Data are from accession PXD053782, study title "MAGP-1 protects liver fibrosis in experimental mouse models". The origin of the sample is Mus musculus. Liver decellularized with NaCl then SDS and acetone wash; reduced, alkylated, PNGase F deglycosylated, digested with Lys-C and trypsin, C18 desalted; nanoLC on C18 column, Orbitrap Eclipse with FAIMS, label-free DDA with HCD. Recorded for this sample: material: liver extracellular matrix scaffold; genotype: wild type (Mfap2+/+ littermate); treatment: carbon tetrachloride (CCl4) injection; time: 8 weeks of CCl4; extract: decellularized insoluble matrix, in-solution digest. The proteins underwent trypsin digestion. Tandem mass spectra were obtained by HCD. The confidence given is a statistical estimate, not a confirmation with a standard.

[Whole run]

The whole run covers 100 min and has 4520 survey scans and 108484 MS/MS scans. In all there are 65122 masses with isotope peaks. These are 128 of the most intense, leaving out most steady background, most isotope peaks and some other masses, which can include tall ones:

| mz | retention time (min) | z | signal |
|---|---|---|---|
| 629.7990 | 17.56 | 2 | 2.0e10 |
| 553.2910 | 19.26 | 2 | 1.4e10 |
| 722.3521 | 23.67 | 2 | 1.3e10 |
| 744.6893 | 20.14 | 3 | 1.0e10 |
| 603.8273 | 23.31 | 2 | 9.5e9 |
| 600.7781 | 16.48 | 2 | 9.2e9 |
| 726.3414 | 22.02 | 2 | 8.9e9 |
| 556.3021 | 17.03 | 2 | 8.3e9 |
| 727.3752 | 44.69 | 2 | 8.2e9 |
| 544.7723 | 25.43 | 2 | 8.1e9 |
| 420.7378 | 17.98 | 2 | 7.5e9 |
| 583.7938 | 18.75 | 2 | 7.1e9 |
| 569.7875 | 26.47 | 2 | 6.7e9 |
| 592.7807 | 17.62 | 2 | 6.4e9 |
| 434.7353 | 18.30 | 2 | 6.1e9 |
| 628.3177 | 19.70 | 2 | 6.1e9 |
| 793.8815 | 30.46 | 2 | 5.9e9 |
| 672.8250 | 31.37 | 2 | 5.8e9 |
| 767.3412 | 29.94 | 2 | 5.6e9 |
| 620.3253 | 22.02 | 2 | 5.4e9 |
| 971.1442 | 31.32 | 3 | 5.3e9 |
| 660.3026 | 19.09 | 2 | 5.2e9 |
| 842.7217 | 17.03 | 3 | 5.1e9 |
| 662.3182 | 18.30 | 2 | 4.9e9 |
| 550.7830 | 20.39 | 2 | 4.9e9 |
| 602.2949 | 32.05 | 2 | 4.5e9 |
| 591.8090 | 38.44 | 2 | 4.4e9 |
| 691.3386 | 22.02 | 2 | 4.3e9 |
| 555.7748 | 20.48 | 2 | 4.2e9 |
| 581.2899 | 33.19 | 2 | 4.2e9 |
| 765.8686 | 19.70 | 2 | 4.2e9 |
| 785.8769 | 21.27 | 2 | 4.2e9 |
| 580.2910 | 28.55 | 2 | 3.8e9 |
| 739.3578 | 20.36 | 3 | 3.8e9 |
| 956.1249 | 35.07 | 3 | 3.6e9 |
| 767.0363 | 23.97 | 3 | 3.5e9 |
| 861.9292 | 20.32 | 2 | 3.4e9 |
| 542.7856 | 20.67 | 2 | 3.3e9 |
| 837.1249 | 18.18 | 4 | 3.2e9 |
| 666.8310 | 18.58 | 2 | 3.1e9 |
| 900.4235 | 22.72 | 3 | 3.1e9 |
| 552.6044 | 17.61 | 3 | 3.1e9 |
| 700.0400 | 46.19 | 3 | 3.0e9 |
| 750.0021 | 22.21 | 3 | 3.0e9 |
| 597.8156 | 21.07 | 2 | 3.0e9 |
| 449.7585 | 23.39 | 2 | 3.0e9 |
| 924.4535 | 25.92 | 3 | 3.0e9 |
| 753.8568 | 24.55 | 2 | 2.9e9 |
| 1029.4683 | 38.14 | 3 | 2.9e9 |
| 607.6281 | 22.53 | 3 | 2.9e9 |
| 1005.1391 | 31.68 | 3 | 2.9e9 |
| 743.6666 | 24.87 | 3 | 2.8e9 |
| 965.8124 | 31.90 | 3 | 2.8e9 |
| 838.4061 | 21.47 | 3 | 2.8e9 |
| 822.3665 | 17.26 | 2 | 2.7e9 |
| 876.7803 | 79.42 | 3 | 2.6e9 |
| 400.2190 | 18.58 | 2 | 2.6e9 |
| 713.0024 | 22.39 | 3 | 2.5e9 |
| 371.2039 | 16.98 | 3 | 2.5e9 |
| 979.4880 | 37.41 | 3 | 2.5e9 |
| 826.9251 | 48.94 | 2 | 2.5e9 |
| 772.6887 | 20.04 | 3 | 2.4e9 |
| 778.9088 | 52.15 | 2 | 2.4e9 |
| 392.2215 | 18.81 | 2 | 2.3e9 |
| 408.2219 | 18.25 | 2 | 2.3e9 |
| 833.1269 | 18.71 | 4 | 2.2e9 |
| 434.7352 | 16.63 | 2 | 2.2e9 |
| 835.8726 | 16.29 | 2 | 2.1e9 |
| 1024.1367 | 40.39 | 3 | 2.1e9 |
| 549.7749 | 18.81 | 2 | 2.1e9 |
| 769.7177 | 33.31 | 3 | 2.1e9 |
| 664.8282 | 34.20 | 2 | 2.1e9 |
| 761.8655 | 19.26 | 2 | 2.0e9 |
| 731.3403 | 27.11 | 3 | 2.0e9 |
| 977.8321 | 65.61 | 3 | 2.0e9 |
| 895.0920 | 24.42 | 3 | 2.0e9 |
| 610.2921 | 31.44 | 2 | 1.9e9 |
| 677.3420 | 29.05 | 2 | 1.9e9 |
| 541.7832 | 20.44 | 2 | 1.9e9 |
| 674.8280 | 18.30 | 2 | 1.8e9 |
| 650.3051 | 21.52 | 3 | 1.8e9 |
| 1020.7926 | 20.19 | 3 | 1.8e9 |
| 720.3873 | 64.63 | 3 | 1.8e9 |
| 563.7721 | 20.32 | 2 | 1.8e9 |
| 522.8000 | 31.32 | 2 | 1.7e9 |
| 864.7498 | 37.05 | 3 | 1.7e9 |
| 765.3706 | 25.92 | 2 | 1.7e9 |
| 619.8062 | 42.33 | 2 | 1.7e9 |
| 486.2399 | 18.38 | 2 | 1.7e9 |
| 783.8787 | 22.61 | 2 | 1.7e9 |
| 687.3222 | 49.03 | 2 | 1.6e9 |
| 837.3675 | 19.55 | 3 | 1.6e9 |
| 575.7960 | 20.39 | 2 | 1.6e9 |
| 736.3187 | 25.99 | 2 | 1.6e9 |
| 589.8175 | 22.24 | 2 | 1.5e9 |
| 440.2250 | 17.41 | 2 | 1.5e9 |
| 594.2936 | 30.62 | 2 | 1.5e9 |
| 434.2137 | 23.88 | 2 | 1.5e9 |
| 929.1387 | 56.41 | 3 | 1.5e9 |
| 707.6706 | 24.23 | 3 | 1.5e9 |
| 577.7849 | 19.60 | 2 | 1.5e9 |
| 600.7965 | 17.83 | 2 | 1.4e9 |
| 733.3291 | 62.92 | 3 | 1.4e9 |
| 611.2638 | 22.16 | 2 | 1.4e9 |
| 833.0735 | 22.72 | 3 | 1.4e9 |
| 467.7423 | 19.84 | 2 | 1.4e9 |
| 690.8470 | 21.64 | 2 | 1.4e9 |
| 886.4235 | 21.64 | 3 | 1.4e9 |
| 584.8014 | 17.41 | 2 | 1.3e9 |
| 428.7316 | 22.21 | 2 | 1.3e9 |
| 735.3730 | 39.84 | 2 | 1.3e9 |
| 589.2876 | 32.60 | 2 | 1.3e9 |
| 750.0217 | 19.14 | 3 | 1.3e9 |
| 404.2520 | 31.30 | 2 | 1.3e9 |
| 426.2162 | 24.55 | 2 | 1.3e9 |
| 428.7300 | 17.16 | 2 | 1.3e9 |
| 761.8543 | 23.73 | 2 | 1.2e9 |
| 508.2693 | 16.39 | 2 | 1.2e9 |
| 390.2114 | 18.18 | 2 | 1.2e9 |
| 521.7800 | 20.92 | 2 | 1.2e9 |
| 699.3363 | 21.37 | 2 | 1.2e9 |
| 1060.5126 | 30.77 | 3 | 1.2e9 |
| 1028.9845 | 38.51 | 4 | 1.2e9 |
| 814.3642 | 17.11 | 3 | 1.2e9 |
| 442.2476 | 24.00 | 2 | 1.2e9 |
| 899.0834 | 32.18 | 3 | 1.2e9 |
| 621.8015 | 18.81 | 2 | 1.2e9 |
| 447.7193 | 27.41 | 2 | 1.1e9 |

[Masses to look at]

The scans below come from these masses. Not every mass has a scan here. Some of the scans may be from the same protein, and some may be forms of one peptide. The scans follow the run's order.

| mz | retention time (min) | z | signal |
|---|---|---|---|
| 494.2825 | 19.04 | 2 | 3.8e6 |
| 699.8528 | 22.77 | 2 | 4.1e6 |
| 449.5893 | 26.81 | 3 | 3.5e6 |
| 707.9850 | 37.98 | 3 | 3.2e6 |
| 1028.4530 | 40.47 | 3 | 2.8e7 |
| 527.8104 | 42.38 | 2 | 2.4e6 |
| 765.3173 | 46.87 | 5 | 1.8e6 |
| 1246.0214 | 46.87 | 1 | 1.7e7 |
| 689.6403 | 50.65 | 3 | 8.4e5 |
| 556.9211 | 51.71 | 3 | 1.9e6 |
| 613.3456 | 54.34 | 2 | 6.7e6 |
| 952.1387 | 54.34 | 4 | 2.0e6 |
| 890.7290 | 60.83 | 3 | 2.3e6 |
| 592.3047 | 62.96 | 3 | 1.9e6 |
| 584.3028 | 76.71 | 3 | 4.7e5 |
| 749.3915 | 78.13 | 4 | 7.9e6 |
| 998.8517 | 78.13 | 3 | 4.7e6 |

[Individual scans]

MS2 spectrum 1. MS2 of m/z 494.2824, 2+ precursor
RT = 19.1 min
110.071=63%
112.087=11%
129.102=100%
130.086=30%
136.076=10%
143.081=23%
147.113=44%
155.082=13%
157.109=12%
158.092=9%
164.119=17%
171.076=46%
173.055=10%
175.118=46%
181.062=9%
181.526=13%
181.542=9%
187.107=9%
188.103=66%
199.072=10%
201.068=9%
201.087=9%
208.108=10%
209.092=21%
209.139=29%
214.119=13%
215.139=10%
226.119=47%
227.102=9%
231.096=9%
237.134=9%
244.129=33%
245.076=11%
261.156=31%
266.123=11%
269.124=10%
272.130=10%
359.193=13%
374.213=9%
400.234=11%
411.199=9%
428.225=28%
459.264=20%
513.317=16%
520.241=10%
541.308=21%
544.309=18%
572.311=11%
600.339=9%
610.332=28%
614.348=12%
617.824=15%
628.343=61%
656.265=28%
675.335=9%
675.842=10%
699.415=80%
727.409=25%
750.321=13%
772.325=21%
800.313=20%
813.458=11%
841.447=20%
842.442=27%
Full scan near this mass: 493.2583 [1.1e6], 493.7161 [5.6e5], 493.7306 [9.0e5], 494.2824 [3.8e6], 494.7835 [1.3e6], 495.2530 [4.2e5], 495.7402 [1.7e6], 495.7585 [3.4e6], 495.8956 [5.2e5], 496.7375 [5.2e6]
Likeliest peptide: RDGVISVNK (confidence 0.99)
Protein: Nidogen-2 (Nid2, O88322)
Peak assignments: y1 (147.113), y2 (261.156), b4 (428.225), b5 (541.308), b6 (628.343), b7 (727.409), b8 (841.447), y1-H2O (129.102), y1-NH3 (130.086), y2-NH3 (244.129), b4-NH3 (411.199), b6-H2O (610.332), a5 (513.317), a7 (699.415), a8 (813.458), R-NH3 immonium (112.087)

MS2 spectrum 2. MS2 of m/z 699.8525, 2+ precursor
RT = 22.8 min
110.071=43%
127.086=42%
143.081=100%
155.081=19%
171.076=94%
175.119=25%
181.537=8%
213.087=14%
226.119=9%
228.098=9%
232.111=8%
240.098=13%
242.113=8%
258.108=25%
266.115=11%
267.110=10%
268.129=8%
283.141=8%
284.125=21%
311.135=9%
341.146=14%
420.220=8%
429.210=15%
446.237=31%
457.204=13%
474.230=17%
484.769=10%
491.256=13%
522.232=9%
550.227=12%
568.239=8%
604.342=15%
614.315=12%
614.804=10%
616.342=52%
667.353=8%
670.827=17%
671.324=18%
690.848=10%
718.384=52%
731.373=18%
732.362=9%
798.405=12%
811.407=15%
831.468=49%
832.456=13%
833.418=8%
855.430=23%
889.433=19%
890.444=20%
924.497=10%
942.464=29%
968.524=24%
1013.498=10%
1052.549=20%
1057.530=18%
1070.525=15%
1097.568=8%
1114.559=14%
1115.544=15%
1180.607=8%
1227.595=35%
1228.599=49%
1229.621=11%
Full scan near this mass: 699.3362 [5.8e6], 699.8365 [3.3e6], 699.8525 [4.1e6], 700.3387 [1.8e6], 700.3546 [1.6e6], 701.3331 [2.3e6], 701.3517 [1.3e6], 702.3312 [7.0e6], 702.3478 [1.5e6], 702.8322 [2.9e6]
Likeliest peptide: ETAEHLNLAGTSR (confidence 0.99)
Protein: Liprin-beta-1 (Ppfibp1, Q8C8U0)
Peak assignments: y1 (175.119), y4 (420.220), y5 (491.256), y6 (604.342), y7 (718.384), y8 (831.468), y9 (968.524), y9++ (484.769), y10 (1097.568), b5 (568.239), y5-NH3 (474.230), b2-H2O (213.087), b3-H2O (284.125), b5-H2O (550.227), b8-H2O (890.444), precursor-H2O++ (690.848), H immonium (110.071)

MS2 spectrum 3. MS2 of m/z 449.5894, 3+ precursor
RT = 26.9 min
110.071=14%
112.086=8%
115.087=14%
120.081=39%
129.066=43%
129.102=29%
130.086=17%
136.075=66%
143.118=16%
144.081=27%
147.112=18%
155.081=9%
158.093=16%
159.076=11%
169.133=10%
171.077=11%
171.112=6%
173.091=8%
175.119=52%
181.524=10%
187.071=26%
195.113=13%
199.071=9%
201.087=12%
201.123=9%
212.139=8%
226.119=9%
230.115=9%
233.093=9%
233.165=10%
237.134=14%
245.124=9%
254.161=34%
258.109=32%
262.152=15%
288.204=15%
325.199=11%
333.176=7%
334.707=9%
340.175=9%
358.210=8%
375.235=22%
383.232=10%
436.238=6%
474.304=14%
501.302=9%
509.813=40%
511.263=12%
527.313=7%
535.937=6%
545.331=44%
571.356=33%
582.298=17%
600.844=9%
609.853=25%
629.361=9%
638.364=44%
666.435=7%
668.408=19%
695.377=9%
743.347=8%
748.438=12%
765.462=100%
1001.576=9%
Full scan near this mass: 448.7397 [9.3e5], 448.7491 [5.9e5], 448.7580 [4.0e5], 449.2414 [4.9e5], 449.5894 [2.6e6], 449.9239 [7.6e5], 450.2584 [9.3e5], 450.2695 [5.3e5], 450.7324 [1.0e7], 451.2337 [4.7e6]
Likeliest peptide: AGEAPRPPPVLSR (confidence 0.99)
Protein: Latent-transforming growth factor beta-binding protein 2 (Ltbp2, O08999)
Peak assignments: y1 (175.119), y2 (262.152), y3 (375.235), y4 (474.304), y5 (571.356), y6 (668.408), y6++ (334.707), y7 (765.462), y7++ (383.232), y9++ (509.813), y10++ (545.331), y11++ (609.853), y12++ (638.364), b2 (129.066), b3 (258.109), b6 (582.298), b7++ (340.175), y1-NH3 (158.093), y2-NH3 (245.124), y3-NH3 (358.210), y7-NH3 (748.438), y9-NH3 (1001.576), y9-NH3++ (501.302), y11-H2O++ (600.844), y12-H2O++ (629.361), a3 (230.115), GE-CO internal (159.076), EA-CO internal (173.091), GE internal (187.071), PP internal (195.113), EA internal (201.087), LS internal (201.123), PR internal (254.161), APR internal (325.199), R-NH3 immonium (112.086)

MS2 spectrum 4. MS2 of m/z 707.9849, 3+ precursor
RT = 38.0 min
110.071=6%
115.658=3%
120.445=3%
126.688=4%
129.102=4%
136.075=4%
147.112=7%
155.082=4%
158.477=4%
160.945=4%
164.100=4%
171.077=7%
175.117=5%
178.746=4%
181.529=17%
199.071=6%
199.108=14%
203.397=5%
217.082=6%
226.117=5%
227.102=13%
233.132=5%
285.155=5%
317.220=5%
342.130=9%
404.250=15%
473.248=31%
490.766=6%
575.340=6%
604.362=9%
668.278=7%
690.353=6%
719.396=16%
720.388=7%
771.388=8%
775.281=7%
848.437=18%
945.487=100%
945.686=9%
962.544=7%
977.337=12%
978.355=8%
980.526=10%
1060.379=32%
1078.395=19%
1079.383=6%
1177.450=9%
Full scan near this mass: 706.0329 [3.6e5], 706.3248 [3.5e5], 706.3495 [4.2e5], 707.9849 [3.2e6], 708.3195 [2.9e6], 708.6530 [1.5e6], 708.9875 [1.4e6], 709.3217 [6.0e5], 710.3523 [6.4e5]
Likeliest peptide: GDGFHC[+57.0215]TSDTVPEDSISGLK (confidence 0.99)
Protein: Nidogen-2 (Nid2, O88322)
Peak assignments: y1 (147.112), y3 (317.220), y4 (404.250), y6 (604.362), y7 (719.396), y8 (848.437), y9 (945.487), y9++ (473.248), b7 (775.281), b9 (977.337), b10 (1078.395), b11 (1177.450), y1-H2O (129.102), b10-H2O (1060.379), DT-H2O internal (199.071), PE-CO internal (199.108), DT internal (217.082), PE internal (227.102), PED internal (342.130), H immonium (110.071)

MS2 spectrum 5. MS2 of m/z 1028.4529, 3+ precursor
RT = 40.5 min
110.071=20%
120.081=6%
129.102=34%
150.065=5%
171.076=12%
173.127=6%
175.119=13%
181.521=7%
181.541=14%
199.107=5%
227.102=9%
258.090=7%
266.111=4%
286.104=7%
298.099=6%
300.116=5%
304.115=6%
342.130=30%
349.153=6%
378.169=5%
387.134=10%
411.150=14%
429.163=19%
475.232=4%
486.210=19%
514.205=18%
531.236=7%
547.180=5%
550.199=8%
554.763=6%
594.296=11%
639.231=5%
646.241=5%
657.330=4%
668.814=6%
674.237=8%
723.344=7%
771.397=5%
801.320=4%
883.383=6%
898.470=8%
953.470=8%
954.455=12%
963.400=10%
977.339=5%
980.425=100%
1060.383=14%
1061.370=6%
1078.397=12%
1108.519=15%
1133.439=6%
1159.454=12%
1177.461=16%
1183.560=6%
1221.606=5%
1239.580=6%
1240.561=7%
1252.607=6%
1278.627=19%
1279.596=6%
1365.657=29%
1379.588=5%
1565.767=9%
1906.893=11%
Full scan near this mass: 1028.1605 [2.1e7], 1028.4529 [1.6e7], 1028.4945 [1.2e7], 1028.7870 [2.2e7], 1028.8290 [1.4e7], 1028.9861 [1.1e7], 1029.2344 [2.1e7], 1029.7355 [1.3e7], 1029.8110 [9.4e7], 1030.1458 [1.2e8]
Relative to scan 4, this peptide measures about 961.40 Da heavier. Shared peaks include scan 4's b9, b10 and b11. Shifted by that mass: that scan's y1 to 1108.519 (y8 here), y3 to 1278.627 (y10 here), y4 to 1365.657 (y11 here), y6 to 1565.767 (y13 here), y9 to 1906.893 (y16 here).
Likeliest peptide: GDGFHC[+57.0215]TSDTVPEDSISGLKPC[+57.0215]EYQQR (confidence 0.99)
Protein: Nidogen-2 (Nid2, O88322)
Peak assignments: y1 (175.119), y4 (594.296), y5 (723.344), y6 (883.383), y7 (980.425), y8 (1108.519), y8++ (554.763), y9 (1221.606), y10 (1278.627), y11 (1365.657), y13 (1565.767), y16 (1906.893), b5 (514.205), b6 (674.237), b9 (977.339), b10 (1078.397), b11 (1177.461), y7-NH3 (963.400), b10-H2O (1060.383), b11-H2O (1159.454), a5 (486.210), a6 (646.241), PE-CO internal (199.107), PE internal (227.102), PC[+57.0215] internal (258.090), TSD-H2O internal (286.104), HC[+57.0215] internal (298.099), TSD internal (304.115), PED internal (342.130), PC[+57.0215]E internal (387.134), PEDS internal (429.163), PC[+57.0215]EY internal (550.199), H immonium (110.071), F immonium (120.081)

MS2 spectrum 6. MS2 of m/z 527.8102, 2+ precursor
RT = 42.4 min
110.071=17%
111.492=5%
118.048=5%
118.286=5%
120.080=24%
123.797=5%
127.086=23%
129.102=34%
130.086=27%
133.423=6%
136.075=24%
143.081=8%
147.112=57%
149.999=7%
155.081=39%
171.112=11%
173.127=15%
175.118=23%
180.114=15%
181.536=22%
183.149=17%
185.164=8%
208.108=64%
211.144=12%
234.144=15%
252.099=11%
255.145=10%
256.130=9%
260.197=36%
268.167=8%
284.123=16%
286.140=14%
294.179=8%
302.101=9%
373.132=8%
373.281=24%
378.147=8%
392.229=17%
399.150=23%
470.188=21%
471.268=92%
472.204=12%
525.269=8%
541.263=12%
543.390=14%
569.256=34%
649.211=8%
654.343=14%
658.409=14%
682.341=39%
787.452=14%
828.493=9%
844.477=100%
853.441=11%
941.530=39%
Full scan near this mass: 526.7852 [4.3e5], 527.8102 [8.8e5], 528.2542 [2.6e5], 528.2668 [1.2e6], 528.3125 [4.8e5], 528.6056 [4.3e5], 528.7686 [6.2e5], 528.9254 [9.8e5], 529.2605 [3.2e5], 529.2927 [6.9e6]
Likeliest peptide: IPGEDAVLLK (confidence 0.99)
Protein: ATP-binding cassette sub-family C member 3 (Abcc3, B2RX12)
Peak assignments: y1 (147.112), y2 (260.197), y3 (373.281), y5 (543.390), y6 (658.409), y7 (787.452), y8 (844.477), y9 (941.530), y9++ (471.268), b2 (211.144), b3 (268.167), b7 (682.341), y1-H2O (129.102), y1-NH3 (130.086), a2 (183.149), a7 (654.343), PG-CO internal (127.086), PG internal (155.081), AV internal (171.112), PGE internal (284.123), DAV internal (286.140), GEDA internal (373.132), PGED internal (399.150), PGEDA internal (470.188), PGEDAV internal (569.256)

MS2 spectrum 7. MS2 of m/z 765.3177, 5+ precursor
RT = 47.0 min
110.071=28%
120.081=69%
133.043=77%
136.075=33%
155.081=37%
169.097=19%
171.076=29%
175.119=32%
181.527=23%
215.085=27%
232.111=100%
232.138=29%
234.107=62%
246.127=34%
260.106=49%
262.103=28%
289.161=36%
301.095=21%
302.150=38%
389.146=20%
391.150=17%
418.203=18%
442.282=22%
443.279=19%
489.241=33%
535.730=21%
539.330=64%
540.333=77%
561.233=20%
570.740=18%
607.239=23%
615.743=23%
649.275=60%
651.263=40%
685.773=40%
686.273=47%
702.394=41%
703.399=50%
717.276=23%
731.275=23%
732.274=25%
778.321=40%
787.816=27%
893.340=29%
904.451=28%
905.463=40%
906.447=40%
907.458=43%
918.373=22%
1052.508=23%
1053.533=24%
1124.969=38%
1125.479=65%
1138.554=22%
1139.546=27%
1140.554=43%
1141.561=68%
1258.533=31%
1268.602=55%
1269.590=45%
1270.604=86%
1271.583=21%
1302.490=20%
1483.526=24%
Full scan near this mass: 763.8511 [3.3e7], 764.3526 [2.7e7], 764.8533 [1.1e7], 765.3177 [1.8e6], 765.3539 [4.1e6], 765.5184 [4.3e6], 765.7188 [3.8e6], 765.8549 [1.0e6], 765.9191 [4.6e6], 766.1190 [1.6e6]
Likeliest peptide: C[+57.0215]IHHGGSSFSC[+57.0215]AC[+57.0215]LPGFIGTGHQC[+57.0215]SDVDEC[+57.0215]AENR (confidence 0.90)
Protein: Nidogen-2 (Nid2, O88322)
Peak assignments: y1 (175.119), y2 (289.161), y3 (418.203), y4 (489.241), y5 (649.275), y6 (778.321), y7 (893.340), y20++ (1124.969), y24+++ (918.373), b10++ (535.730), b11++ (615.743), b12++ (651.263), b13++ (731.275), b14++ (787.816), a1 (133.043), a2 (246.127), PGF internal (302.150), H immonium (110.071), F immonium (120.081), y20++ M+1 (1125.479)

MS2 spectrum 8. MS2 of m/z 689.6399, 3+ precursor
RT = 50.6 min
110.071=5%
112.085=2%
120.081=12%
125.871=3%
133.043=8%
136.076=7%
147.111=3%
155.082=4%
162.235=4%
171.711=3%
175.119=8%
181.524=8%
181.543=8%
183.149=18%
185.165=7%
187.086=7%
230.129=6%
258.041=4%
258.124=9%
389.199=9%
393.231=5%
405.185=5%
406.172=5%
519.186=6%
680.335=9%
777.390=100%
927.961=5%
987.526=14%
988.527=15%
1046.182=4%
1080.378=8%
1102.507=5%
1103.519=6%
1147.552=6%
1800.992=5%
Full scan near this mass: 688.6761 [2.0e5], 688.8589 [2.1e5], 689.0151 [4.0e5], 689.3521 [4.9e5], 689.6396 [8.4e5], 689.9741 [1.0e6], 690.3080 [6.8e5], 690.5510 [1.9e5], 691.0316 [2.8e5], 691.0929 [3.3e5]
Likeliest peptide: AWGSTC[+57.0215]EQC[+57.0215]PLPGTEAFR (confidence 0.90)
Protein: Latent-transforming growth factor beta-binding protein 2 (Ltbp2, O08999)
Peak assignments: y1 (175.119), y6 (680.335), y7 (777.390), y7++ (389.199), y9 (987.526), y10 (1147.552), b2 (258.124), b9 (1080.378), a2 (230.129), PG internal (155.082), TC[+57.0215]EQ internal (519.186), F immonium (120.081), C(cam) immonium (133.043), y9 M+1 (988.527)

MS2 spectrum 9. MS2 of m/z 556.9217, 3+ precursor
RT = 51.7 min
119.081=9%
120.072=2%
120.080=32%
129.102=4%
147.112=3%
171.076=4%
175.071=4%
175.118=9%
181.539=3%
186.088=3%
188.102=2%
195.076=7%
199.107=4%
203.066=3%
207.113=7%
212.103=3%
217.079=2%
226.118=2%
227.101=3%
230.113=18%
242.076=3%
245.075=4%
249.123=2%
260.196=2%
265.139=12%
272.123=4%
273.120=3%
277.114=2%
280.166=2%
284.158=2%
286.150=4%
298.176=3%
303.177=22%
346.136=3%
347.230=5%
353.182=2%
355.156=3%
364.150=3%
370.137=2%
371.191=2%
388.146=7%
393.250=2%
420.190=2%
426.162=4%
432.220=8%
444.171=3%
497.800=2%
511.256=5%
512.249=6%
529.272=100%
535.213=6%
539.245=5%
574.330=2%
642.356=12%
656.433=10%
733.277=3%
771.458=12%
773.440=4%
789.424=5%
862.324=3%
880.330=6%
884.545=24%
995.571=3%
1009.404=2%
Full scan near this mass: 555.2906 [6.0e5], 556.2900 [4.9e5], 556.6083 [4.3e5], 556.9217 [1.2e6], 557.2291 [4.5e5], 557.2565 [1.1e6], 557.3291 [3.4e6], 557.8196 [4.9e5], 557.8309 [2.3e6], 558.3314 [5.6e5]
Likeliest peptide: DSGQFTDEFLPEQR (confidence 0.99)
Protein: Nidogen-2 (Nid2, O88322)
Peak assignments: y1 (175.118), y2 (303.177), y3 (432.220), y4 (529.272), y4++ (265.139), y5 (642.356), y6 (789.424), b2 (203.066), b4 (388.146), b5 (535.213), b8 (880.330), y2-NH3 (286.150), y4-H2O (511.256), y4-NH3 (512.249), b3-H2O (242.076), b4-H2O (370.137), b7-H2O (733.277), b8-H2O (862.324), a2 (175.071), GQ internal (186.088), PE-CO internal (199.107), TD internal (217.079), PE internal (227.101), DE internal (245.075), FT internal (249.123), SGQ internal (273.120), FTD internal (364.150), SGQF internal (420.190), F immonium (120.080)
Apparently also in the isolation window: TQIDVPLSLK, charge 2, m/z 557.33; its peaks: y1 (147.112), b2 (230.113), y2 (260.196), y3 (347.230), y6 (656.433), y7 (771.458), y8 (884.545)

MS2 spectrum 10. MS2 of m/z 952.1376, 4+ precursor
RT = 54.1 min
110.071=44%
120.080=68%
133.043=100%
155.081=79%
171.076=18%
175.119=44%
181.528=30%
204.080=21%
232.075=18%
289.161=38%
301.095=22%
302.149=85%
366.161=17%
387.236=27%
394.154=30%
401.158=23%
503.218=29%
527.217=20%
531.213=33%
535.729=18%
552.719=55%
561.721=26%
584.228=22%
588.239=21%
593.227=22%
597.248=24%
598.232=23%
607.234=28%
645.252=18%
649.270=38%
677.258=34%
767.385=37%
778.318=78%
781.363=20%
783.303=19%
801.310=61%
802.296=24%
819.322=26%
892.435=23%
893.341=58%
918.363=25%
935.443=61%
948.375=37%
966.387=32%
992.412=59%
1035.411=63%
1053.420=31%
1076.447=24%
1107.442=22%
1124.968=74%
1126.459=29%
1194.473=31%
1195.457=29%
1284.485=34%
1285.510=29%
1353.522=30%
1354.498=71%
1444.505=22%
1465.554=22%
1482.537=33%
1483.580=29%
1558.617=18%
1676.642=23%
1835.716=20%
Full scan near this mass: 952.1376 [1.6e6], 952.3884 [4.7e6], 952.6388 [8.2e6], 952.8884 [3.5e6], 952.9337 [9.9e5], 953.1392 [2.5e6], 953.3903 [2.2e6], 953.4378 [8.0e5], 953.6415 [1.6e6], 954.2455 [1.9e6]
Compared with scan 7, this peptide measures about 17.03 Da lighter. Shared peaks include that scan's y1, y2, y5, y6, y7, y20++ and y24+++. Moved by the same mass, divided by the ion's charge: scan 7's b10++ to 527.217, b11++ to 607.234.
Likeliest peptide: C[+39.9949]IHHGGSSFSC[+57.0215]AC[+57.0215]LPGFIGTGHQC[+57.0215]SDVDEC[+57.0215]AENR (confidence 0.70)
Protein: Nidogen-2 (Nid2, O88322), if the peptide is right
Peak assignments: y1 (175.119), y2 (289.161), y5 (649.270), y6 (778.318), y7 (893.341), y8 (992.412), y9 (1107.442), y10 (1194.473), y11 (1354.498), y12 (1482.537), y14 (1676.642), y15+++ (593.227), y19++ (1076.447), y20++ (1124.968), y24+++ (918.363), b3 (394.154), b4 (531.213), b5 (588.239), b6 (645.252), b8 (819.322), b9 (966.387), b10 (1053.420), b10++ (527.217), b11++ (607.234), b12 (1284.485), b13 (1444.505), y12-NH3 (1465.554), b8-H2O (801.310), b8-H2O++ (401.158), b9-H2O (948.375), b10-H2O (1035.411), b11-H2O (1195.457), b11-H2O++ (598.232), a3 (366.161), a4 (503.218), PG internal (155.081), C[+57.0215]A-CO internal (204.080), C[+57.0215]A internal (232.075), PGF internal (302.149), H immonium (110.071), F immonium (120.080), C(cam) immonium (133.043)

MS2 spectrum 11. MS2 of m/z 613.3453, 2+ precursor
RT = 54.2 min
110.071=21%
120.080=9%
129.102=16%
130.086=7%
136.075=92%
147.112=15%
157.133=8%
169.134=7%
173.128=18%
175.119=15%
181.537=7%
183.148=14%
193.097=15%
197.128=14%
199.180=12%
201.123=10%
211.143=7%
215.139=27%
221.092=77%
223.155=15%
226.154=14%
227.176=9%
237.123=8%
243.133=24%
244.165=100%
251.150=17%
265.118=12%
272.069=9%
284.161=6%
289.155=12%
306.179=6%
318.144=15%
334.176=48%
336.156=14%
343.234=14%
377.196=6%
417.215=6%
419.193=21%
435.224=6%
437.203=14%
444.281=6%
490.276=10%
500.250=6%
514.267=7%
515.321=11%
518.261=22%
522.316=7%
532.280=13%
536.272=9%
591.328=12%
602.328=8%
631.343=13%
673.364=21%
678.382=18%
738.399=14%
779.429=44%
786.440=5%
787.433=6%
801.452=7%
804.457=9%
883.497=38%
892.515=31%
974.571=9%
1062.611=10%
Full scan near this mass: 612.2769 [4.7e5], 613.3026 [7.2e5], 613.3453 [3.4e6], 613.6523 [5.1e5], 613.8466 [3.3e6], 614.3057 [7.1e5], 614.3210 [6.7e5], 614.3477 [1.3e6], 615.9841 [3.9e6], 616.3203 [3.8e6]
Likeliest peptide: YGLLTYATVPK (confidence 0.99)
Protein: Complement factor B (Cfb, P04186)
Peak assignments: y1 (147.112), y2 (244.165), y3 (343.234), y4 (444.281), y5 (515.321), y6 (678.382), y7 (779.429), y8 (892.515), y10 (1062.611), b2 (221.092), b3 (334.176), y1-H2O (129.102), y1-NH3 (130.086), y2-H2O (226.154), a2 (193.097), a3 (306.179), VP-CO internal (169.134), TV-CO internal (173.128), VP internal (197.128), LL-CO internal (199.180), TV internal (201.123), LT internal (215.139), LL internal (227.176), TY-CO internal (237.123), TY internal (265.118), TYA-H2O internal (318.144), TYA internal (336.156), YATV internal (435.224), TYAT internal (437.203), Y immonium (136.075)

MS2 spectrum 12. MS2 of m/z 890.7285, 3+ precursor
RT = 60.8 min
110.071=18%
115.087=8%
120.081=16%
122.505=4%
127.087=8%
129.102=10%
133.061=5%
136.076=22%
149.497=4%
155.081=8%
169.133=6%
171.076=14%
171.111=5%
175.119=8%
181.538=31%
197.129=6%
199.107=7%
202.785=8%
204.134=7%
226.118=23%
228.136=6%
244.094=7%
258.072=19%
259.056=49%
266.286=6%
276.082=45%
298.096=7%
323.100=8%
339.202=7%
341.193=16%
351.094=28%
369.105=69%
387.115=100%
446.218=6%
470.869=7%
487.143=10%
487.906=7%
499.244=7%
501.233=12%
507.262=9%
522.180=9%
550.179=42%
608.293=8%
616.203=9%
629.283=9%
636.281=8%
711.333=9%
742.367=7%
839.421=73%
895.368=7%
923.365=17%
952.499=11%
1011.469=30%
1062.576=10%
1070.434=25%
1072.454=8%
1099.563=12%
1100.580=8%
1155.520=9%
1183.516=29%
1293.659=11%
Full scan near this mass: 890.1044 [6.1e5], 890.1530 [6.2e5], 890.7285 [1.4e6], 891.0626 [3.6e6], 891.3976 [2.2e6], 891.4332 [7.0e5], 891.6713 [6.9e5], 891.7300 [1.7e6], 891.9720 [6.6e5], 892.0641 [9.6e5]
Likeliest peptide: [+27.9949]-DDQYVPQC[+57.0215]DDLGHFIPLQC[+57.0215]HGK (confidence 0.85)
Protein: Nidogen-2 (Nid2, O88322)
Peak assignments: y2 (204.134), y3 (341.193), y5 (629.283), y6 (742.367), y7 (839.421), y8 (952.499), y9 (1099.563), y11 (1293.659), y17++ (1011.469), b2 (259.056), b3 (387.115), b4 (550.179), y1-H2O (129.102), b3-H2O (369.105), a4 (522.180), VP-CO internal (169.133), LG internal (171.111), VP internal (197.129), PQ internal (226.118), DQ internal (244.094), C[+57.0215]H internal (298.096), PLQ internal (339.202), PQC[+57.0215]DD internal (616.203), H immonium (110.071), F immonium (120.081), Y immonium (136.076)

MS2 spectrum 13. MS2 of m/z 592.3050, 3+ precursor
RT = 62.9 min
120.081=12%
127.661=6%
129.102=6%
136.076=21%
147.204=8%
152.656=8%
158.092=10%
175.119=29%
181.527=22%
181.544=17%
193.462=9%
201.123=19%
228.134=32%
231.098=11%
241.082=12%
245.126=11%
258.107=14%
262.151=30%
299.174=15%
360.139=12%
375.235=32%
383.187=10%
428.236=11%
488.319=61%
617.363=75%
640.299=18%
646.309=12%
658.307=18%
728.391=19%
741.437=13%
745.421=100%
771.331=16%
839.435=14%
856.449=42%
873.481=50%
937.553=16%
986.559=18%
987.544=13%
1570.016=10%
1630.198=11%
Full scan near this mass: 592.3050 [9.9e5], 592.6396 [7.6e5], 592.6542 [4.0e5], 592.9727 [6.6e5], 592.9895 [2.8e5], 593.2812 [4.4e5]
Likeliest peptide: LNATEEMLQQELLSR (confidence 0.99)
Protein: Liprin-beta-1 (Ppfibp1, Q8C8U0)
Peak assignments: y1 (175.119), y2 (262.151), y3 (375.235), y4 (488.319), y5 (617.363), y6 (745.421), y7 (873.481), y8 (986.559), b2 (228.134), b3 (299.174), b6 (658.307), y1-NH3 (158.092), y2-NH3 (245.126), y6-NH3 (728.391), y7-NH3 (856.449), y7-H2O++ (428.236), b6-H2O (640.299), b7-H2O (771.331), LS internal (201.123), TE internal (231.098), QE internal (258.107), TEE internal (360.139)

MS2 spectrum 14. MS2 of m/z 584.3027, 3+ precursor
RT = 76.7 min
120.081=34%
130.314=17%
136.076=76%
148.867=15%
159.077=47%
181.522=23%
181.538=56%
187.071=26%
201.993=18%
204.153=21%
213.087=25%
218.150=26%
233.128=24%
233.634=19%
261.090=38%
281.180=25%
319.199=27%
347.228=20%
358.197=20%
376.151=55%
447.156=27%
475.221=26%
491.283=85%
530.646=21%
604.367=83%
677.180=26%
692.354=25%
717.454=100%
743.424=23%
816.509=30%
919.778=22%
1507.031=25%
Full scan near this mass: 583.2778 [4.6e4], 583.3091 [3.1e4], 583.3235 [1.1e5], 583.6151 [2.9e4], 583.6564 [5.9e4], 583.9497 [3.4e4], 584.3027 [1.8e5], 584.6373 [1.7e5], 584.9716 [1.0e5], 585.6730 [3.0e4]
Likeliest peptide: DAMELPDYVLLTATAK (confidence 0.99)
Protein: Liprin-beta-1 (Ppfibp1, Q8C8U0)
Peak assignments: y2 (218.150), y3 (319.199), y5 (491.283), y6 (604.367), y7 (717.454), y8 (816.509), b2 (187.071), b4 (447.156), a2 (159.077), PD internal (213.087), ME internal (261.090), PDY internal (376.151), PDYV internal (475.221), Y immonium (136.076)

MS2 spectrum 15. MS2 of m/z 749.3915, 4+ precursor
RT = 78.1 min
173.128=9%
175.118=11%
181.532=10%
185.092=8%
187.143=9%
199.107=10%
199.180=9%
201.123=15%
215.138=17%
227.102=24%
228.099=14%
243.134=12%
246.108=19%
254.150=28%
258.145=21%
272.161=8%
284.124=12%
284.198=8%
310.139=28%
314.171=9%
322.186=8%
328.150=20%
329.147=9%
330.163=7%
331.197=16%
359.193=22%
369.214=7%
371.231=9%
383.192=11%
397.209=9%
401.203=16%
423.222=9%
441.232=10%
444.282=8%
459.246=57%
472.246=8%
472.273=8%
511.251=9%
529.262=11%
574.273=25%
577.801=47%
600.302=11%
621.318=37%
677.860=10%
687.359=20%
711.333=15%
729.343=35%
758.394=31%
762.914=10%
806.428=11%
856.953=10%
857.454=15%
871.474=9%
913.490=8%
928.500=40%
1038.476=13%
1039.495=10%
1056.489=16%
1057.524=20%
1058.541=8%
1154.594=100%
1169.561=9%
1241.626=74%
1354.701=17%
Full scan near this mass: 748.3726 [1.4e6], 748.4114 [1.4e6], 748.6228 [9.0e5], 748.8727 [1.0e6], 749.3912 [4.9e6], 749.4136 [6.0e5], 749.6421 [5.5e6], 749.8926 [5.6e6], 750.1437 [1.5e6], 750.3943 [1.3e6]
Likeliest peptide: ASLEAGAEPETIITSGLISPEGLAIDHFR (confidence 0.99)
Protein: Nidogen-2 (Nid2, O88322)
Peak assignments: y1 (175.118), y2 (322.186), y3 (459.246), y4 (574.273), y5 (687.359), y6 (758.394), y7 (871.474), y8 (928.500), y10 (1154.594), y10++ (577.801), y11 (1241.626), y11++ (621.318), y12 (1354.701), y12++ (677.860), y14++ (762.914), y15++ (806.428), y16++ (856.953), y17++ (913.490), b3 (272.161), b4 (401.203), b5 (472.246), b6 (529.262), b7 (600.302), b8 (729.343), b11 (1056.489), b12 (1169.561), y3-H2O (441.232), b3-H2O (254.150), b4-H2O (383.192), b6-H2O (511.251), b8-H2O (711.333), b11-H2O (1038.476), SL-CO internal (173.128), SP internal (185.092), TI-CO internal (187.143), EP-CO internal (199.107), SL internal (201.123), TI internal (215.138), EP internal (227.102), TSG-H2O internal (228.099), LE internal (243.134), TSG internal (246.108), SGL internal (258.145), PEG internal (284.124), GLI internal (284.198), PET-H2O internal (310.139), LEA internal (314.171), PET internal (328.150), EAGA internal (329.147), SLE internal (330.163), ITSG internal (359.193), SGLI internal (371.231), PEGL internal (397.209), y16++ M+1 (857.454)

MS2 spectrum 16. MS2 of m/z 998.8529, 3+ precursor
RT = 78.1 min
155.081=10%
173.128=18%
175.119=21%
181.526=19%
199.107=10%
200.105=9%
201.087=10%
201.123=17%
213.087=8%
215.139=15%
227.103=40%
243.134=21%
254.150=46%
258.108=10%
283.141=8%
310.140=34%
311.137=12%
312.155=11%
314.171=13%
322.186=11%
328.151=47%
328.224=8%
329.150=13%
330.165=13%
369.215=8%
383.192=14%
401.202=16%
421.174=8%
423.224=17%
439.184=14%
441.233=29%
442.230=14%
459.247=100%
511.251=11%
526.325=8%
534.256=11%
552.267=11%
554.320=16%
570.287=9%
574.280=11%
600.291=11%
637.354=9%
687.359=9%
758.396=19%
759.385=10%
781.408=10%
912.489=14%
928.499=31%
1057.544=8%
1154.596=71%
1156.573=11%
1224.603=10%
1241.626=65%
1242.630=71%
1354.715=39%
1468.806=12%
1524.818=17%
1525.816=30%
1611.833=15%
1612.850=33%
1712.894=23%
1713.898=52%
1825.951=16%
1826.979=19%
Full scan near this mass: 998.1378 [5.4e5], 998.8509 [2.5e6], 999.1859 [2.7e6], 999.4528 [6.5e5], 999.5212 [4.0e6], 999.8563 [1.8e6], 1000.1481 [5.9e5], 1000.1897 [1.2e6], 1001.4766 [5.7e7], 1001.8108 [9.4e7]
The same neutral mass as scan 15, in a different charge state and at about the same time. Recurring here: scan 15's y3, y4, y5, y6, y8, y10, y11 and y12.
Likeliest peptide: ASLEAGAEPETIITSGLISPEGLAIDHFR (confidence 0.99)
Protein: Nidogen-2 (Nid2, O88322)
Peak assignments: y1 (175.119), y2 (322.186), y3 (459.247), y4 (574.280), y5 (687.359), y6 (758.396), y8 (928.499), y9 (1057.544), y10 (1154.596), y11 (1241.626), y12 (1354.715), y14 (1524.818), y15 (1611.833), y16 (1712.894), b4 (401.202), b7 (600.291), y3-H2O (441.233), y11-NH3 (1224.603), b3-H2O (254.150), b4-H2O (383.192), b6-H2O (511.251), SL-CO internal (173.128), EP-CO internal (199.107), AGA internal (200.105), EA internal (201.087), SL internal (201.123), TI internal (215.139), EP internal (227.103), LE internal (243.134), EAG internal (258.108), PET-H2O internal (310.140), SLE-H2O internal (312.155), LEA internal (314.171), PET internal (328.151), TII internal (328.224), SLE internal (330.165), PETII internal (554.320), y11 M+1 (1242.630), y14 M+1 (1525.816)

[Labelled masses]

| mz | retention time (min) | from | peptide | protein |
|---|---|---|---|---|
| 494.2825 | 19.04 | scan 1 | RDGVISVNK | Nid2 |
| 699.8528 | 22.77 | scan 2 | ETAEHLNLAGTSR | Ppfibp1 |
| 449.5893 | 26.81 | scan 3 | AGEAPRPPPVLSR | Ltbp2 |
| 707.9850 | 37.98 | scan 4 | GDGFHC[+57.0215]TSDTVPEDSISGLK | Nid2 |
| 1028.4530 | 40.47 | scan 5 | GDGFHC[+57.0215]TSDTVPEDSISGLKPC[+57.0215]EYQQR | Nid2 |
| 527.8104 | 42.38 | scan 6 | IPGEDAVLLK | Abcc3 |
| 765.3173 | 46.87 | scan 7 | C[+57.0215]IHHGGSSFSC[+57.0215]AC[+57.0215]LPGFIGTGHQC[+57.0215]SDVDEC[+57.0215]AENR | Nid2 |
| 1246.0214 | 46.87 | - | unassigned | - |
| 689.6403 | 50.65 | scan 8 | AWGSTC[+57.0215]EQC[+57.0215]PLPGTEAFR | Ltbp2 |
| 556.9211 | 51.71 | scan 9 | DSGQFTDEFLPEQR | Nid2 |
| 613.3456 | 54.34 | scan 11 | YGLLTYATVPK | Cfb |
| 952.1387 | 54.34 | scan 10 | C[+39.9949]IHHGGSSFSC[+57.0215]AC[+57.0215]LPGFIGTGHQC[+57.0215]SDVDEC[+57.0215]AENR (uncertain) | Nid2, if the peptide is right |
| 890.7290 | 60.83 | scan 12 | [+27.9949]-DDQYVPQC[+57.0215]DDLGHFIPLQC[+57.0215]HGK | Nid2 |
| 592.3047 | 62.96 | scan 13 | LNATEEMLQQELLSR | Ppfibp1 |
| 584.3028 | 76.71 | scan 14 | DAMELPDYVLLTATAK | Ppfibp1 |
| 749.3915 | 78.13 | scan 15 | ASLEAGAEPETIITSGLISPEGLAIDHFR | Nid2 |
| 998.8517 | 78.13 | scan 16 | ASLEAGAEPETIITSGLISPEGLAIDHFR | Nid2 |

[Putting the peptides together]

- Scans 1, 4, 5, 7, 9, 12, 15 and 16: 7 peptides of Nidogen-2 (Nid2, O88322). These scans cover residues 890-923, 947-973, 1064-1085, 1197-1225 and 1363-1385 of its 1403 residues. Scan 10 may belong here too.
- Scans 2, 13 and 14: 3 peptides of Liprin-beta-1 (Ppfibp1, Q8C8U0). These scans cover residues 148-162, 510-522 and 843-858 of its 969 residues.
- Scans 3 and 8: 2 peptides of Latent-transforming growth factor beta-binding protein 2 (Ltbp2, O08999). These scans cover residues 518-530 and 691-708 of its 1813 residues.